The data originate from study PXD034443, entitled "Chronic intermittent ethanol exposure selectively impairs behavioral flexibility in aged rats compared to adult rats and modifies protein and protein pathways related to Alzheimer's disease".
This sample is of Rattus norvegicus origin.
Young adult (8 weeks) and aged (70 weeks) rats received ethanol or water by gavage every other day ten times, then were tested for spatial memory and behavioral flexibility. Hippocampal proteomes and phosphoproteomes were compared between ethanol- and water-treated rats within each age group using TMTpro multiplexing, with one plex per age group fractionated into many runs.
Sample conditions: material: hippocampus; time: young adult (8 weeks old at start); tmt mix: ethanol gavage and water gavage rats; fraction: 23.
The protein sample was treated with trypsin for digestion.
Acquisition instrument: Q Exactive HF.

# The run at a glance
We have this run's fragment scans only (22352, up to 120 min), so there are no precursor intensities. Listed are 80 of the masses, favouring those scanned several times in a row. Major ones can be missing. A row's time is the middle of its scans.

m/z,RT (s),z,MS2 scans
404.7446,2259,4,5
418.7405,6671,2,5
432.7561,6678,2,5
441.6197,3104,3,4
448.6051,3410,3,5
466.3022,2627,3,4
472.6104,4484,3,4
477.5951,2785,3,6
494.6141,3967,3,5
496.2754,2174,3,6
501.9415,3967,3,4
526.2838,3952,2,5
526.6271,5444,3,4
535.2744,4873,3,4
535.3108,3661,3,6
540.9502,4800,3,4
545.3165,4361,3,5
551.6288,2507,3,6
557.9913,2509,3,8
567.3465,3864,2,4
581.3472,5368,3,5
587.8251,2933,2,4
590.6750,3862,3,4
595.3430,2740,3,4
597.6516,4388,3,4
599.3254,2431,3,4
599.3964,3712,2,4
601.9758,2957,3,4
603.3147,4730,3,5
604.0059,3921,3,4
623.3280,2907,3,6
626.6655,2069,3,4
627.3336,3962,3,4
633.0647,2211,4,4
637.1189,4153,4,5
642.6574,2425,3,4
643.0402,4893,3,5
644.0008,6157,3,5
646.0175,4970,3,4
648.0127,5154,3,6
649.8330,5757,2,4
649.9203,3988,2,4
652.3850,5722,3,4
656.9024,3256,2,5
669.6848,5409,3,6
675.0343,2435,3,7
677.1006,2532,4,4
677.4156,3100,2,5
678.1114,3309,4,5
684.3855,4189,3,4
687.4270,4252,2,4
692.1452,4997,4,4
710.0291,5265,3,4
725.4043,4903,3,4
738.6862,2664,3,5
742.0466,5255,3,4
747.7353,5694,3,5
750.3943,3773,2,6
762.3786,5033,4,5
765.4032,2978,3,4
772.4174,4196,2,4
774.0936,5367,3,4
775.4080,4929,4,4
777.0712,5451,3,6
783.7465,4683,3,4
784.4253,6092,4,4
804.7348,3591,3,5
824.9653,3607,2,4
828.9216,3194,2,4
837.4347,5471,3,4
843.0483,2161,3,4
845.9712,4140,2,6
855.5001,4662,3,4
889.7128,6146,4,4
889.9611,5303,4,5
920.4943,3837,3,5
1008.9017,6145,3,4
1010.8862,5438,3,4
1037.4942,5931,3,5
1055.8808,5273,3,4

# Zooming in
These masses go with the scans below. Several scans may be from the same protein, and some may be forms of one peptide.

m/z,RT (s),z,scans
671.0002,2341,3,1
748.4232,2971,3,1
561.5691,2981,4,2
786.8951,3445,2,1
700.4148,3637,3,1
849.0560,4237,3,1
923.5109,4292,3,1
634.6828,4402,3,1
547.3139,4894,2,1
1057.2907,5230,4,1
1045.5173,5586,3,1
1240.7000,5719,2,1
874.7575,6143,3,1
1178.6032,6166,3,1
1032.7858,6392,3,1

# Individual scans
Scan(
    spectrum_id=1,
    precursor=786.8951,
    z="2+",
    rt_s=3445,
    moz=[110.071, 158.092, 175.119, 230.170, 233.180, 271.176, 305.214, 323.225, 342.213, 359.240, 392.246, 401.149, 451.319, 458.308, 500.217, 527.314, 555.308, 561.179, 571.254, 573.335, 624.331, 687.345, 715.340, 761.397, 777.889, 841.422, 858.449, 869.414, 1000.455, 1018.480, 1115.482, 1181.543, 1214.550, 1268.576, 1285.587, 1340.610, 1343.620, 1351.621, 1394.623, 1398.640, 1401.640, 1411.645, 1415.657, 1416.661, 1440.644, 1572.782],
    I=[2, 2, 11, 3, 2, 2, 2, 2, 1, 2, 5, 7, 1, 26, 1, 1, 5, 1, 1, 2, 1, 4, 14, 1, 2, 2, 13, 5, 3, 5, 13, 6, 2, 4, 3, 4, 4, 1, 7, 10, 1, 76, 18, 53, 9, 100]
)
Fragment ions:
- 175.119: y1
- 359.240: y3
- 458.308: y4
- 573.335: y5
- 761.397: y7
- 858.449: y8
- 1018.480: y9
- 1181.543: y10
- 392.246: b1
- 555.308: b2
- 715.340: b3
- 869.414: b5
- 1000.455: b6
- 1115.482: b7
- 1214.550: b8
- 1285.587: b9
- 158.092: y1-NH3
- 271.176: y2-NH3
- 342.213: y3-NH3
- 841.422: y8-NH3
- 527.314: a2
- 687.345: a3
- 777.889: p-H2O(2+)
- 1572.782: p
- 401.149: internal PGMD
- 500.217: internal PGMDV
- 571.254: internal PGMDVA
- 305.214: intact tag
Interpretation: [TMTpro]-SYC[Carbamidomethyl]PGMDVALR [99%]
Source protein: Sodium/potassium-transporting ATPase subunit alpha-3 (Atp1a3, P06687)

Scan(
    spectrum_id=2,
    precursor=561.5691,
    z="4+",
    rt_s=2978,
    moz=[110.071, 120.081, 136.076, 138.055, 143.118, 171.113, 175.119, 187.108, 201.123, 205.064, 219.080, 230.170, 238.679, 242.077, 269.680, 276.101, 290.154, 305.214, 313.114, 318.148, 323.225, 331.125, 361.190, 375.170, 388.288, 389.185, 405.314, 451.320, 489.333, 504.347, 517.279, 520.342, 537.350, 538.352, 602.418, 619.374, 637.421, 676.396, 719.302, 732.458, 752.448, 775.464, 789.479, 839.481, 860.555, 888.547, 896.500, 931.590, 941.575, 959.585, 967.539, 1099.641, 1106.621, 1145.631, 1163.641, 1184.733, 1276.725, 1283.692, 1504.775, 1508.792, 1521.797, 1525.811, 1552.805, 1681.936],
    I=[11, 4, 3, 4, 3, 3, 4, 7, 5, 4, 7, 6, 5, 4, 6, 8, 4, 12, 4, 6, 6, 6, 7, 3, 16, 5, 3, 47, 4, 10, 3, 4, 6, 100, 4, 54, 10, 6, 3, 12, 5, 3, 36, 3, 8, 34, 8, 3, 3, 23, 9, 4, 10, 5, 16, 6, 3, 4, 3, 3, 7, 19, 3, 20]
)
Fragment ions:
- 451.320: y1
- 538.352: y2
- 269.680: y2(2+)
- 637.421: y3
- 752.448: y4
- 839.481: y5
- 896.500: y6
- 967.539: y7
- 504.347: b2
- 619.374: b3
- 732.458: b4
- 789.479: b5
- 888.547: b6
- 959.585: b7
- 1106.621: b8
- 1163.641: b9
- 1276.725: b10
- 520.342: y2-H2O
- 941.575: b7-H2O
- 1099.641: b9-CH4SO
- 1145.631: b9-H2O
- 405.314: a1
- 860.555: a6
- 931.590: a7
- 143.118: internal IG-CO
- 171.113: internal IG
- 187.108: internal VS
- 205.064: internal M[Oxidation]G
- 219.080: internal AM[Oxidation]
- 276.101: internal AM[Oxidation]G
- 318.148: internal VAM[Oxidation]
- 331.125: internal AGSD
- 375.170: internal GVAM[Oxidation]
- 389.185: internal AM[Oxidation]GI
- 305.214: intact tag
Interpretation: K[TMTpro]ADIGVAM[Oxidation]GIAGSDVSK[TMTpro] [99%]
Source protein: Sodium/potassium-transporting ATPase subunit alpha-3 (Atp1a3, P06687)

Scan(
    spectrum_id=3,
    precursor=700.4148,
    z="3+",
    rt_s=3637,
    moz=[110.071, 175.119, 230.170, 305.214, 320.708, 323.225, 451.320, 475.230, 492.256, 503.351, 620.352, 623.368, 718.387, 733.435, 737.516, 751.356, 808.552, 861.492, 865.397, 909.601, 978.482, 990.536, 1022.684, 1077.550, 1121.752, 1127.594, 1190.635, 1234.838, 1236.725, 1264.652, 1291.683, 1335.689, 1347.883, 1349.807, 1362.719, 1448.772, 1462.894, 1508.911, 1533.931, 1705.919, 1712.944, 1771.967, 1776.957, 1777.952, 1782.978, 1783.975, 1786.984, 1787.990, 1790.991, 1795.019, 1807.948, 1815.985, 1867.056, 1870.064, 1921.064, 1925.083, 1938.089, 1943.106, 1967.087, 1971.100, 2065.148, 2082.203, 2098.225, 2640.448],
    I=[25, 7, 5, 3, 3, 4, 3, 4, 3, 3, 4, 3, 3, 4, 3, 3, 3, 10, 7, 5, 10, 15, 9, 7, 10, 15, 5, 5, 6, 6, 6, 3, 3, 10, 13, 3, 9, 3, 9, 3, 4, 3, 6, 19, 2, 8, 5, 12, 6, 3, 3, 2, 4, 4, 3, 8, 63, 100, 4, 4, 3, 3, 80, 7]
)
Fragment ions:
- 175.119: y1
- 492.256: y4
- 751.356: y6
- 865.397: y7
- 978.482: y8
- 1077.550: y9
- 1190.635: y10
- 1291.683: y11
- 1362.719: y12
- 737.516: b1
- 808.552: b2
- 909.601: b3
- 1022.684: b4
- 1121.752: b5
- 1234.838: b6
- 1508.911: b8
- 475.230: y4-NH3
- 305.214: intact tag
Interpretation: [TMTpro]-K[TMTpro]ATLVLNC[Carbamidomethyl]VGPYR [99%]
Source protein: Saccharopine dehydrogenase-like oxidoreductase (Sccpdh, Q6AY30)

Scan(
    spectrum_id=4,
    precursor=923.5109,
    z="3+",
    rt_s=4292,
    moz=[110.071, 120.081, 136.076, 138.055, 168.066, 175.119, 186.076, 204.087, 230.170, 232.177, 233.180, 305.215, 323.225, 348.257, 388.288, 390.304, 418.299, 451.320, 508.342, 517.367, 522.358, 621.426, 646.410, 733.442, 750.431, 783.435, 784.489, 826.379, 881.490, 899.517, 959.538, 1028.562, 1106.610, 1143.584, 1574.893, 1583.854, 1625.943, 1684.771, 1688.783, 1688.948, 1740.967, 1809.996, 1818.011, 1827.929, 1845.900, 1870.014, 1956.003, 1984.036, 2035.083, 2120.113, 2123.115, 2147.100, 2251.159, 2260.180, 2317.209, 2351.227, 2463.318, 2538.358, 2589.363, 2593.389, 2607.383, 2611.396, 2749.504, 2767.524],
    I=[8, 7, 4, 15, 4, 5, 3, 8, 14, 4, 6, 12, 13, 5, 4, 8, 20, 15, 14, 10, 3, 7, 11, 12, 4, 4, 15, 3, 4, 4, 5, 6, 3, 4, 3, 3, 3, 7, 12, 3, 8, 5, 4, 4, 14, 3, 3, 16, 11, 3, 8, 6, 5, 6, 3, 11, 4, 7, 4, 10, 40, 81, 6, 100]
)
Fragment ions:
- 451.320: y1
- 508.342: y2
- 621.426: y3
- 784.489: y4
- 899.517: y5
- 1028.562: y6
- 1143.584: y7
- 1809.996: y10
- 2123.115: y13
- 2351.227: y15
- 418.299: b1
- 517.367: b2
- 646.410: b3
- 733.442: b4
- 959.538: b6
- 1106.610: b7
- 1625.943: b9
- 1740.967: b10
- 1870.014: b11
- 390.304: a1
- 120.081: F immonium
- 136.076: Y immonium
- 305.215: intact tag
Interpretation: [TMTpro]-IVESPEFSK[TMTpro]DEDYLGK[TMTpro] [99%]
Source protein: SEC23-interacting protein (Sec23ip, A6IA18)

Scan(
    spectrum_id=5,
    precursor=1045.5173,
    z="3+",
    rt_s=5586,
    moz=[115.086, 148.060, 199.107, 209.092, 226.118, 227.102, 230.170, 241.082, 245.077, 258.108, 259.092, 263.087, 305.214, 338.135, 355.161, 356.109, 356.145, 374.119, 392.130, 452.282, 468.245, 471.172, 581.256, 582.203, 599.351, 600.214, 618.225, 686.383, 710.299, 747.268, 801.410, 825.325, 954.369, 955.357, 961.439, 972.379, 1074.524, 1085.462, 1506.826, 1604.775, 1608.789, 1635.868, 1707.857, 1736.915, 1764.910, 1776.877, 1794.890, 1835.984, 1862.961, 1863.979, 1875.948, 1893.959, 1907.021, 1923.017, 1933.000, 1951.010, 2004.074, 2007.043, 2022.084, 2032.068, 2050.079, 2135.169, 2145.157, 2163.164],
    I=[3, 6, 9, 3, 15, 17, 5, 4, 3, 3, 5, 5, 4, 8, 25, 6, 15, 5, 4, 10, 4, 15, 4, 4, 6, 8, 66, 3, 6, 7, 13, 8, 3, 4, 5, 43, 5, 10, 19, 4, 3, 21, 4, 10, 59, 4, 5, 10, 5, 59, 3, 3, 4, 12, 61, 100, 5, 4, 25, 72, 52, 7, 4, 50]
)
Fragment ions:
- 148.060: y1
- 263.087: y2
- 392.130: y3
- 618.225: y5
- 747.268: y6
- 972.379: y8
- 1085.462: y9
- 452.282: b1
- 599.351: b2
- 686.383: b3
- 801.410: b4
- 961.439: b5
- 1074.524: b6
- 1506.826: b7
- 1635.868: b8
- 1764.910: b9
- 1863.979: b10
- 1951.010: b11
- 2050.079: b12
- 2163.164: b13
- 245.077: y2-H2O
- 374.119: y3-H2O
- 600.214: y5-H2O
- 954.369: y8-H2O
- 955.357: y8-NH3
- 1933.000: b11-H2O
- 2032.068: b12-H2O
- 2145.157: b13-H2O
- 1736.915: a9
- 1835.984: a10
- 1923.017: a11
- 2022.084: a12
- 2135.169: a13
- 199.107: internal EP-CO
- 209.092: internal EP-H2O
- 226.118: internal PQ
- 227.102: internal EP
- 241.082: internal EE-H2O
- 258.108: internal QE
- 259.092: internal EE
- 338.135: internal EPE-H2O
- 355.161: internal PQE
- 356.145: internal EPE
- 468.245: internal LPQE
- 471.172: internal PEED
- 581.256: internal PQEPE
- 710.299: internal PQEPEE
- 305.214: intact tag
Interpretation: [TMTpro]-FFSDC[Carbamidomethyl]LK[TMTpro]EEVSVLPQEPEEDE [99%]
Source protein: Inactive dipeptidyl peptidase 10 (Dpp10, Q6Q629)

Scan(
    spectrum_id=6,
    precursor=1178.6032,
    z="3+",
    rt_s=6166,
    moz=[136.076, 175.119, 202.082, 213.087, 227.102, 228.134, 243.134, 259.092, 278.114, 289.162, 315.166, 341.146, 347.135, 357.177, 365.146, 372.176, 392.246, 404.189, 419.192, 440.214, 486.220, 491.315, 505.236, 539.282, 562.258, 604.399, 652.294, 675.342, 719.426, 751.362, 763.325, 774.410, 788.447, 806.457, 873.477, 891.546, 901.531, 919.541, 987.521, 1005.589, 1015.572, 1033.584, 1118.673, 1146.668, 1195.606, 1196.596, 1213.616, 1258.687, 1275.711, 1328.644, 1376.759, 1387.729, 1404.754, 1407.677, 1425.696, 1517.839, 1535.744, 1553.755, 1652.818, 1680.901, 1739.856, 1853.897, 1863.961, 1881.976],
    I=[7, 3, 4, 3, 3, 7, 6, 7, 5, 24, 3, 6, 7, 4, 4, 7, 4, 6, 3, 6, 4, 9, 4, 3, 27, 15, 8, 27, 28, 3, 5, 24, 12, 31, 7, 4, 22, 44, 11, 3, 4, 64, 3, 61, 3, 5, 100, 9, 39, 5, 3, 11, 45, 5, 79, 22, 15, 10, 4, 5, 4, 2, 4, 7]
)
Fragment ions:
- 175.119: y1
- 289.162: y3
- 404.189: y4
- 505.236: y5
- 562.258: y6
- 675.342: y7
- 774.410: y8
- 873.477: y9
- 987.521: y10
- 1213.616: y12
- 1328.644: y13
- 1425.696: y14
- 1553.755: y15
- 1652.818: y16
- 1739.856: y17
- 1853.897: y18
- 392.246: b1
- 491.315: b2
- 604.399: b3
- 719.426: b4
- 806.457: b5
- 919.541: b6
- 1033.584: b7
- 1146.668: b8
- 1275.711: b9
- 1404.754: b10
- 1517.839: b11
- 1680.901: b12
- 1881.976: b14
- 1195.606: y12-H2O
- 1196.596: y12-NH3
- 1407.677: y14-H2O
- 1535.744: y15-H2O
- 788.447: b5-H2O
- 901.531: b6-H2O
- 1015.572: b7-H2O
- 1258.687: b9-NH3
- 1387.729: b10-NH3
- 1863.961: b14-H2O
- 891.546: a6
- 1005.589: a7
- 1118.673: a8
- 1376.759: a10
- 202.082: internal NS
- 213.087: internal PD
- 227.102: internal PE
- 228.134: internal LN
- 243.134: internal LE
- 259.092: internal EE
- 278.114: internal YN
- 315.166: internal SLN
- 341.146: internal QPD
- 347.135: internal YNS-H2O
- 357.177: internal NLE
- 365.146: internal YNS
- 372.176: internal LEE
- 440.214: internal VQPD
- 486.220: internal NLEE
- 539.282: internal PENVV
- 652.294: internal PDPENV
- 136.076: Y immonium
Interpretation: [TMTpro]-SVLDSLNLEEIYNSVQPDPENVVLGTDGGR [99%]
Source protein: SEC23-interacting protein (Sec23ip, A6IA18)

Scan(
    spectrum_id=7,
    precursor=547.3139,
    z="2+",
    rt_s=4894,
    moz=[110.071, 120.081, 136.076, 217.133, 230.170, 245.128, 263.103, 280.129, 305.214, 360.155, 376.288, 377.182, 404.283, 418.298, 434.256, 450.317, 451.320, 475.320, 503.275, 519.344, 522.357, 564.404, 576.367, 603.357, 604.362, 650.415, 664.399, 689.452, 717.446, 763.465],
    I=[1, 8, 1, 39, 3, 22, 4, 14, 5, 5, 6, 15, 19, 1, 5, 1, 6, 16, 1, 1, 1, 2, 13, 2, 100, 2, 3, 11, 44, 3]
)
Fragment ions:
- 280.129: y2
- 377.182: y3
- 404.283: b1
- 475.320: b2
- 604.362: b3
- 717.446: b4
- 263.103: y2-NH3
- 360.155: y3-NH3
- 376.288: a1
- 576.367: a3
- 689.452: a4
- 217.133: internal PF-CO
- 245.128: internal PF
- 120.081: F immonium
- 305.214: intact tag
Interpretation: [TMTpro]-VAEIPFN [95%]
Source protein: Sodium/potassium-transporting ATPase subunit alpha-3 (Atp1a3, P06687) (or a close relative)

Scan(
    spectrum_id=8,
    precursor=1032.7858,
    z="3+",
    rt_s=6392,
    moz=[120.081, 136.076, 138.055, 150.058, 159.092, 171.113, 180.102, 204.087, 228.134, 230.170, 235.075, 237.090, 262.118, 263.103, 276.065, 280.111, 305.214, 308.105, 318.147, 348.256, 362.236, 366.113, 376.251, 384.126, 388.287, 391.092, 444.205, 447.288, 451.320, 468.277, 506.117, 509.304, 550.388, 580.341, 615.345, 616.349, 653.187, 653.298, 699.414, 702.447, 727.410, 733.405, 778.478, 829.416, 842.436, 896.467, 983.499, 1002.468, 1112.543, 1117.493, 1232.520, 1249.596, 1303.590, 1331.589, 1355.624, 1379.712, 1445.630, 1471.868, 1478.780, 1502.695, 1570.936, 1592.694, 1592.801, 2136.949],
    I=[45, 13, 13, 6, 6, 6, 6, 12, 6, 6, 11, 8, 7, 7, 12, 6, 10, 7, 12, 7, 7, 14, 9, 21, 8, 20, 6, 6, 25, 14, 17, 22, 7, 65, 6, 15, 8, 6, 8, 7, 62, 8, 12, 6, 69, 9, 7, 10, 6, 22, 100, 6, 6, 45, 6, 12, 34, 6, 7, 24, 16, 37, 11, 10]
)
Fragment ions:
- 150.058: y1
- 237.090: y2
- 384.126: y3
- 653.298: y6
- 362.236: b1
- 509.304: b2
- 580.341: b3
- 727.410: b4
- 842.436: b5
- 1002.468: b6
- 1117.493: b7
- 1232.520: b8
- 1331.589: b9
- 1445.630: b10
- 1592.694: b11
- 2136.949: b16
- 366.113: y3-H2O
- 699.414: a4
- 1303.590: a9
- 171.113: internal GL
- 228.134: internal NL
- 235.075: internal M[Oxidation]S
- 262.118: internal NF
- 263.103: internal FD
- 276.065: internal DC[Carbamidomethyl]
- 280.111: internal C[Carbamidomethyl]F-CO
- 308.105: internal C[Carbamidomethyl]F
- 318.147: internal GLM[Oxidation]
- 391.092: internal DC[Carbamidomethyl]D
- 506.117: internal DC[Carbamidomethyl]DD
- 120.081: F immonium
- 305.214: intact tag
Interpretation: [TMTpro]-GFAFDC[Carbamidomethyl]DDVNFTTDNLC[Carbamidomethyl]FVGLM[Oxidation]SM [98%]
Source protein: Sodium/potassium-transporting ATPase subunit alpha-3 (Atp1a3, P06687)

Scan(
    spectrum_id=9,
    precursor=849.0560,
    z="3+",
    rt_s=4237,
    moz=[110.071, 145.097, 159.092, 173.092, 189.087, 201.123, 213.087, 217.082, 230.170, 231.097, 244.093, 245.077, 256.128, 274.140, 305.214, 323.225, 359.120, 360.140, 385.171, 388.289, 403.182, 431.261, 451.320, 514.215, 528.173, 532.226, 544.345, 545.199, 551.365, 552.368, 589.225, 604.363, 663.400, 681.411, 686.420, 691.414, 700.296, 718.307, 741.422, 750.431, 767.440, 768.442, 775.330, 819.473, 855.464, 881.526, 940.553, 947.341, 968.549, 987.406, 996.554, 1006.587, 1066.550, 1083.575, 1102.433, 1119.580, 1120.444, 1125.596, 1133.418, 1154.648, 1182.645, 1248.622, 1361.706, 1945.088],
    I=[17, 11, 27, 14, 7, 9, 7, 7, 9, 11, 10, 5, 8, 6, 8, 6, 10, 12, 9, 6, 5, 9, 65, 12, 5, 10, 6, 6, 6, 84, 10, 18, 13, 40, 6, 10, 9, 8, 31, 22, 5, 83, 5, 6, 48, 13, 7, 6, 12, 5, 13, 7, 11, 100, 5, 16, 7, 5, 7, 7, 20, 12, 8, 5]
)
Fragment ions:
- 451.320: y1
- 552.368: y2
- 681.411: y3
- 768.442: y4
- 881.526: y5
- 996.554: y6
- 1125.596: y7
- 173.092: b2
- 274.140: b3
- 403.182: b4
- 532.226: b5
- 718.307: b6
- 775.330: b7
- 1120.444: b10
- 663.400: y3-H2O
- 750.431: y4-H2O
- 256.128: b3-H2O
- 385.171: b4-H2O
- 514.215: b5-H2O
- 700.296: b6-H2O
- 987.406: b9-H2O
- 1102.433: b10-H2O
- 145.097: a2
- 189.087: internal SE-CO
- 201.123: internal LS
- 213.087: internal TE-H2O
- 217.082: internal SE
- 231.097: internal TE
- 244.093: internal NE
- 245.077: internal ED
- 359.120: internal NED
- 360.140: internal TEE
- 545.199: internal EDWN
- 159.092: W immonium
- 305.214: intact tag
Interpretation: TATEEWGTEDWNEDLSETK[TMTpro] [99%]
Source protein: Ubiquitin associated protein 2-like (Ubap2l, A0A8I5ZWV5)

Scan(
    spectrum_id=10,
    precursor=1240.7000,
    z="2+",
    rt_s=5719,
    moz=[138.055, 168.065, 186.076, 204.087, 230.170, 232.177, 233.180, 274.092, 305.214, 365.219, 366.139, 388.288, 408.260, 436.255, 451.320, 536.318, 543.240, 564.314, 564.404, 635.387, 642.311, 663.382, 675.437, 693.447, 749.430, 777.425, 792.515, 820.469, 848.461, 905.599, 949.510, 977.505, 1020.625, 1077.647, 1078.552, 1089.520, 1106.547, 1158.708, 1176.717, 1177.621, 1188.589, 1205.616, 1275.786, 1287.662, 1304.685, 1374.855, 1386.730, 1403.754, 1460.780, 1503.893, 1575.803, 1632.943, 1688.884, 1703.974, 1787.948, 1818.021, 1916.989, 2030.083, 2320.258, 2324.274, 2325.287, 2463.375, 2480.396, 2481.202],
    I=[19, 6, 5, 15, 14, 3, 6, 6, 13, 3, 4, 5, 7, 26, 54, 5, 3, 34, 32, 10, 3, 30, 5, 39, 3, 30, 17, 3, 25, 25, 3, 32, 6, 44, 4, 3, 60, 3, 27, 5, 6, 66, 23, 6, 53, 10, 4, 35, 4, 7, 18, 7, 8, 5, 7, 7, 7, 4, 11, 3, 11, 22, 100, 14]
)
Fragment ions:
- 451.320: y1
- 564.404: y2
- 693.447: y3
- 792.515: y4
- 905.599: y5
- 1020.625: y6
- 1077.647: y7
- 1176.717: y8
- 1275.786: y9
- 1374.855: y10
- 1503.893: y11
- 1632.943: y12
- 1703.974: y13
- 1818.021: y14
- 436.255: b1
- 564.314: b2
- 663.382: b3
- 777.425: b4
- 848.461: b5
- 977.505: b6
- 1106.547: b7
- 1205.616: b8
- 1304.685: b9
- 1403.754: b10
- 1460.780: b11
- 1575.803: b12
- 1688.884: b13
- 1787.948: b14
- 1916.989: b15
- 2030.083: b16
- 675.437: y3-H2O
- 1158.708: y8-H2O
- 1089.520: b7-NH3
- 1188.589: b8-NH3
- 1287.662: b9-NH3
- 1386.730: b10-NH3
- 408.260: a1
- 536.318: a2
- 635.387: a3
- 749.430: a4
- 820.469: a5
- 949.510: a6
- 1078.552: a7
- 1177.621: a8
- 2480.396: p
- 305.214: intact tag
Interpretation: [TMTpro]-MQVNAEEVVVGDLVEIK[TMTpro] [99%]
Source protein: Sodium/potassium-transporting ATPase subunit alpha-3 (Atp1a3, P06687)

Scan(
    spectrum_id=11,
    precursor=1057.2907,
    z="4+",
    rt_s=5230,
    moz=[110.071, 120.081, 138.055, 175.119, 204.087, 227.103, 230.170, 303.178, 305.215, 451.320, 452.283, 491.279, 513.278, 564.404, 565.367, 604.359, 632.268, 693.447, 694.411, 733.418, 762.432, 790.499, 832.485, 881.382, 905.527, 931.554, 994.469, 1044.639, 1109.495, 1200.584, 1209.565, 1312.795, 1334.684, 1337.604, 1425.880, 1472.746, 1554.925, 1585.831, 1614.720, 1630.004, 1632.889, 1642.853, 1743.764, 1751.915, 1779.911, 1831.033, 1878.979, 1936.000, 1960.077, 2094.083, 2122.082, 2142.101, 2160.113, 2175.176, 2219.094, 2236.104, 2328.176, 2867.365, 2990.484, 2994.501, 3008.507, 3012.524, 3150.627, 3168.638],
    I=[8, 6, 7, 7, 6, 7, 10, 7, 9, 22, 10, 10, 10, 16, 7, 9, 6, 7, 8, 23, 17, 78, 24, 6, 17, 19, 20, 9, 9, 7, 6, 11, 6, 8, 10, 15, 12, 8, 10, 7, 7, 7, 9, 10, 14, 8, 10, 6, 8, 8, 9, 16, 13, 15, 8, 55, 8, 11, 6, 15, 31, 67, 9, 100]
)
Fragment ions: nothing assigned
Interpretation: unassigned

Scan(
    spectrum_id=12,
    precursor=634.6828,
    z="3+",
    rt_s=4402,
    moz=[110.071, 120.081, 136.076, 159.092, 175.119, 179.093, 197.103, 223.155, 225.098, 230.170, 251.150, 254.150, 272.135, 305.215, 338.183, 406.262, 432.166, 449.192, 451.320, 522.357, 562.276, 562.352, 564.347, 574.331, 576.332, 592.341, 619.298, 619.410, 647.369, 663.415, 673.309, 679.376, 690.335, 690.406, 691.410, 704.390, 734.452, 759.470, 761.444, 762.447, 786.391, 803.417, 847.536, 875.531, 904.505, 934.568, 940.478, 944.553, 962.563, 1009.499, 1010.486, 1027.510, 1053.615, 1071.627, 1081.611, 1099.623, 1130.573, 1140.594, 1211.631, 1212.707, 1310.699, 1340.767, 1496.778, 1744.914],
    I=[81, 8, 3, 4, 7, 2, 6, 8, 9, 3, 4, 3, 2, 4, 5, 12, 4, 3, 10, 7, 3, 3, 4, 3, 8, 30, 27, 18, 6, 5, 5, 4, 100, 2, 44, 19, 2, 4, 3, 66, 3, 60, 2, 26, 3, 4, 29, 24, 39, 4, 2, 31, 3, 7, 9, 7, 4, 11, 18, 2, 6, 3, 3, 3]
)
Fragment ions:
- 175.119: y1
- 449.192: y3
- 225.098: y3(2+)
- 562.276: y4
- 619.298: y5
- 690.335: y6
- 803.417: y7
- 940.478: y8
- 1027.510: y9
- 1140.594: y10
- 1211.631: y11
- 1310.699: y12
- 1496.778: y13
- 406.262: b1
- 592.341: b2
- 691.410: b3
- 762.447: b4
- 875.531: b5
- 962.563: b6
- 1099.623: b7
- 1212.707: b8
- 1340.767: b10
- 272.135: y2-NH3
- 432.166: y3-NH3
- 673.309: y6-NH3
- 786.391: y7-NH3
- 1009.499: y9-H2O
- 1010.486: y9-NH3
- 574.331: b2-H2O
- 944.553: b6-H2O
- 1081.611: b7-H2O
- 564.347: a2
- 663.415: a3
- 734.452: a4
- 847.536: a5
- 934.568: a6
- 1071.627: a7
- 223.155: internal HI-CO
- 251.150: internal HI
- 338.183: internal LSH
- 110.071: H immonium
- 159.092: W immonium
- 305.215: intact tag
Interpretation: [TMTpro]-TWVALSHIAGLC[Carbamidomethyl]NR [99%]
Source protein: Sodium/potassium-transporting ATPase subunit alpha-3 (Atp1a3, P06687)

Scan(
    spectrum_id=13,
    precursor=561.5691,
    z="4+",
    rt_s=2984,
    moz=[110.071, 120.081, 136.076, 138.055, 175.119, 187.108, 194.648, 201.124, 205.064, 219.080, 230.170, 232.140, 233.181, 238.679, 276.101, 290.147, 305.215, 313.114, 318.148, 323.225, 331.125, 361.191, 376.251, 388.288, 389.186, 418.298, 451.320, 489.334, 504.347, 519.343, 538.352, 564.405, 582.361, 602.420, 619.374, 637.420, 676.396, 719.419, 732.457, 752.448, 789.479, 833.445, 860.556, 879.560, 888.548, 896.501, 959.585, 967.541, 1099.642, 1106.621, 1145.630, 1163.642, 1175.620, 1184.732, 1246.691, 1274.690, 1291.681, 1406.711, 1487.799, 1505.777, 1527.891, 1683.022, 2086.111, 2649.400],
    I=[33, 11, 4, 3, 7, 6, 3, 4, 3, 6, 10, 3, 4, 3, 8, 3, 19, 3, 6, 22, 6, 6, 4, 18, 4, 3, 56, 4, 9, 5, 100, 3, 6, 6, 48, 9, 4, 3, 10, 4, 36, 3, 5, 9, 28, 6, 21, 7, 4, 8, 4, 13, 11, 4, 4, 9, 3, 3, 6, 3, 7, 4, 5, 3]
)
Same precursor as scan 2 and at about the same time. The peaks in common include that scan's b8, b9, y1, y2, y3, y4, y6 and y7.
Fragment ions:
- 451.320: y1
- 538.352: y2
- 637.420: y3
- 752.448: y4
- 896.501: y6
- 967.541: y7
- 504.347: b2
- 619.374: b3
- 732.457: b4
- 789.479: b5
- 888.548: b6
- 959.585: b7
- 1106.621: b8
- 1163.642: b9
- 1099.642: b9-CH4SO
- 1145.630: b9-H2O
- 860.556: a6
- 187.108: internal VS
- 205.064: internal M[Oxidation]G
- 219.080: internal AM[Oxidation]
- 276.101: internal AM[Oxidation]G
- 318.148: internal VAM[Oxidation]
- 331.125: internal AGSD
- 389.186: internal AM[Oxidation]GI
- 305.215: intact tag
Interpretation: K[TMTpro]ADIGVAM[Oxidation]GIAGSDVSK[TMTpro] [99%]
Source protein: Sodium/potassium-transporting ATPase subunit alpha-3 (Atp1a3, P06687)

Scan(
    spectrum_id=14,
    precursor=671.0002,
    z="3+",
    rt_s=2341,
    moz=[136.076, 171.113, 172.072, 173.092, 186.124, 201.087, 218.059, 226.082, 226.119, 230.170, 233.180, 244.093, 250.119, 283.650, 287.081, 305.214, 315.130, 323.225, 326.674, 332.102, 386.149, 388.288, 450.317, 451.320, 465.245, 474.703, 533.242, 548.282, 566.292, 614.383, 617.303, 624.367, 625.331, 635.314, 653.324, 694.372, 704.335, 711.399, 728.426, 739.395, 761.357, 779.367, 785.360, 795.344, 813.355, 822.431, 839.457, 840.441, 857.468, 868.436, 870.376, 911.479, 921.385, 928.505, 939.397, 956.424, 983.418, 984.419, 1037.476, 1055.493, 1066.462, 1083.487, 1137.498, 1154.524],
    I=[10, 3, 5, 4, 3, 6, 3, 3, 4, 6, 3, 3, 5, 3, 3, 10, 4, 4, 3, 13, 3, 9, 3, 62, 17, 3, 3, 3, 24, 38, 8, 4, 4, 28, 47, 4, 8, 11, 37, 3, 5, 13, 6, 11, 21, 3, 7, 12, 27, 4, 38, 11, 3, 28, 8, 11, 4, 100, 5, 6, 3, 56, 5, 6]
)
Fragment ions:
- 451.320: y1
- 614.383: y2
- 728.426: y3
- 857.468: y4
- 928.505: y5
- 465.245: b1
- 566.292: b2
- 653.324: b3
- 813.355: b4
- 870.376: b5
- 984.419: b6
- 1083.487: b7
- 1154.524: b8
- 711.399: y3-NH3
- 839.457: y4-H2O
- 840.441: y4-NH3
- 911.479: y5-NH3
- 548.282: b2-H2O
- 635.314: b3-H2O
- 795.344: b4-H2O
- 1066.462: b7-NH3
- 1137.498: b8-NH3
- 625.331: a3
- 785.360: a4
- 956.424: a6
- 1055.493: a7
- 171.113: internal VA
- 172.072: internal GN
- 173.092: internal AE-CO
- 201.087: internal AE
- 218.059: internal C[Carbamidomethyl]G
- 226.082: internal EN-H2O
- 244.093: internal EN
- 315.130: internal AEN
- 332.102: internal C[Carbamidomethyl]GN
- 136.076: Y immonium
- 305.214: intact tag
Interpretation: [TMTpro]-C[Carbamidomethyl]TSC[Carbamidomethyl]GNVAENYK[TMTpro] [99%]
Source protein: NAD-dependent protein deacylase sirtuin-5, mitochondrial (Sirt5, Q68FX9)

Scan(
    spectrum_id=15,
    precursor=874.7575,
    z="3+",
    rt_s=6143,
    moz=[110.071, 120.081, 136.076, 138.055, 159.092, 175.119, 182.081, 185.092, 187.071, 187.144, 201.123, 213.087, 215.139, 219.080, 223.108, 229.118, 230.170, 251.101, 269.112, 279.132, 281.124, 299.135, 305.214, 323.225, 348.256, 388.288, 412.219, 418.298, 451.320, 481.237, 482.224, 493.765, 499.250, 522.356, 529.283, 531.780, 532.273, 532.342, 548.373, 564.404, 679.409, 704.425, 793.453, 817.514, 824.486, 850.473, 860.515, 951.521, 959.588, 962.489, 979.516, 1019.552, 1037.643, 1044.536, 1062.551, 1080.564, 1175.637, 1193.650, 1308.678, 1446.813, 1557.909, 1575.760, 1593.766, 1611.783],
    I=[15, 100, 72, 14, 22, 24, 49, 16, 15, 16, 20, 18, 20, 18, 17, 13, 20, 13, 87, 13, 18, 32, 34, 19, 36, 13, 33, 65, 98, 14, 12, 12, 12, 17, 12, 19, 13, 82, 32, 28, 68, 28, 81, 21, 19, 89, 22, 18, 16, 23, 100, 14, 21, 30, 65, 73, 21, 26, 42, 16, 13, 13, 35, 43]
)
Fragment ions:
- 182.081: y1
- 269.112: y2
- 418.298: b1
- 532.342: b2
- 679.409: b3
- 793.453: b4
- 850.473: b5
- 979.516: b6
- 1080.564: b7
- 1193.650: b8
- 1308.678: b9
- 1611.783: b12
- 251.101: y2-H2O
- 962.489: b6-NH3
- 1062.551: b7-H2O
- 1175.637: b8-H2O
- 1593.766: b12-H2O
- 951.521: a6
- 185.092: internal PS
- 187.071: internal GE
- 187.144: internal TL-CO
- 201.123: internal LS
- 213.087: internal DP
- 215.139: internal TL
- 219.080: internal MS
- 229.118: internal LD
- 281.124: internal PSN-H2O
- 299.135: internal PSN
- 412.219: internal PSNL
- 499.250: internal PSNLS
- 120.081: F immonium
- 136.076: Y immonium
- 305.214: intact tag
Interpretation: [TMTpro]-LNFNGETLDSTDPSNLSLMSY [99%]
Source protein: NLR family member X1 (Nlrx1, Q5FVQ8)

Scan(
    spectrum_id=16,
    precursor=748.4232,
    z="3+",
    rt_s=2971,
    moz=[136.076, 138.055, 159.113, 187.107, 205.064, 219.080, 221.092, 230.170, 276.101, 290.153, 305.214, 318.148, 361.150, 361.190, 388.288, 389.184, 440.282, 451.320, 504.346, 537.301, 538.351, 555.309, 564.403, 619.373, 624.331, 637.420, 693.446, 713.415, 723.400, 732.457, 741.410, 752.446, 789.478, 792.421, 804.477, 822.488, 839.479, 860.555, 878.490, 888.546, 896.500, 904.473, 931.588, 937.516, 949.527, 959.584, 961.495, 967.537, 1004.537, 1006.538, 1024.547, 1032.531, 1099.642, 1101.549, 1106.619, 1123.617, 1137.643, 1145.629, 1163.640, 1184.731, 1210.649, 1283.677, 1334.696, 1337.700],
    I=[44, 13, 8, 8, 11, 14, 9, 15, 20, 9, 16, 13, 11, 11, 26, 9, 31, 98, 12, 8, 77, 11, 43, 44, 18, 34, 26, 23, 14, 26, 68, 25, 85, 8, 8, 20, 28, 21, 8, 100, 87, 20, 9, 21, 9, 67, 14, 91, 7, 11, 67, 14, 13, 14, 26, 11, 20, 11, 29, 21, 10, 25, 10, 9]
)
Same neutral mass as scan 2, in a different charge state and at about the same time. Recurring here: scan 2's b9, y1, y2, y3, y4, y5, y6 and y7.
Fragment ions:
- 451.320: y1
- 538.351: y2
- 637.420: y3
- 752.446: y4
- 839.479: y5
- 896.500: y6
- 967.537: y7
- 1137.643: y9
- 504.346: b2
- 619.373: b3
- 732.457: b4
- 789.478: b5
- 888.546: b6
- 959.584: b7
- 1106.619: b8
- 1163.640: b9
- 878.490: y6-H2O
- 949.527: y7-H2O
- 1337.700: y11-H2O
- 1099.642: b9-CH4SO
- 1145.629: b9-H2O
- 860.555: a6
- 931.588: a7
- 159.113: internal VS-CO
- 187.107: internal VS
- 205.064: internal M[Oxidation]G
- 219.080: internal AM[Oxidation]
- 276.101: internal AM[Oxidation]G
- 318.148: internal VAM[Oxidation]
- 389.184: internal AM[Oxidation]GI
- 305.214: intact tag
Interpretation: K[TMTpro]ADIGVAM[Oxidation]GIAGSDVSK[TMTpro] [99%]
Source protein: Sodium/potassium-transporting ATPase subunit alpha-3 (Atp1a3, P06687)

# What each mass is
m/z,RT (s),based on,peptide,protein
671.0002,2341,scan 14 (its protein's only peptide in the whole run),[TMTpro]-C[Carbamidomethyl]TSC[Carbamidomethyl]GNVAENYK[TMTpro],Sirt5 (rests on one peptide)
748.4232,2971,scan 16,K[TMTpro]ADIGVAM[Oxidation]GIAGSDVSK[TMTpro],Atp1a3
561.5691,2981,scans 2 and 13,K[TMTpro]ADIGVAM[Oxidation]GIAGSDVSK[TMTpro],Atp1a3
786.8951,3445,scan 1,[TMTpro]-SYC[Carbamidomethyl]PGMDVALR,Atp1a3
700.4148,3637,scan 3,[TMTpro]-K[TMTpro]ATLVLNC[Carbamidomethyl]VGPYR,Sccpdh
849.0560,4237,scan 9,TATEEWGTEDWNEDLSETK[TMTpro],Ubap2l
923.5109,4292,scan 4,[TMTpro]-IVESPEFSK[TMTpro]DEDYLGK[TMTpro],Sec23ip
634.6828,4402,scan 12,[TMTpro]-TWVALSHIAGLC[Carbamidomethyl]NR,Atp1a3
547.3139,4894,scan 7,[TMTpro]-VAEIPFN,Atp1a3 (or a close relative)
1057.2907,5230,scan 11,no label,-
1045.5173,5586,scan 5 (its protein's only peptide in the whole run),[TMTpro]-FFSDC[Carbamidomethyl]LK[TMTpro]EEVSVLPQEPEEDE,Dpp10 (rests on one peptide)
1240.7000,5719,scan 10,[TMTpro]-MQVNAEEVVVGDLVEIK[TMTpro],Atp1a3
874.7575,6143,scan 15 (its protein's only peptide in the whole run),[TMTpro]-LNFNGETLDSTDPSNLSLMSY,Nlrx1 (rests on one peptide)
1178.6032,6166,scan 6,[TMTpro]-SVLDSLNLEEIYNSVQPDPENVVLGTDGGR,Sec23ip
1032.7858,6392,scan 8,[TMTpro]-GFAFDC[Carbamidomethyl]DDVNFTTDNLC[Carbamidomethyl]FVGLM[Oxidation]SM,Atp1a3

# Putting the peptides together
- Scans 1, 2, 7, 8, 10, 12, 13 and 16: 6 peptides of Sodium/potassium-transporting ATPase subunit alpha-3 (Atp1a3, P06687). These scans cover residues 168-184, 407-420, 467-473, 558-581, 717-733 and 959-969 of its 1013 residues. 1 of the peptides could also come from a close relative.
- Scans 4 and 6: 2 peptides of SEC23-interacting protein (Sec23ip, A6IA18). These scans cover residues 286-315 and 928-943 of its 1005 residues.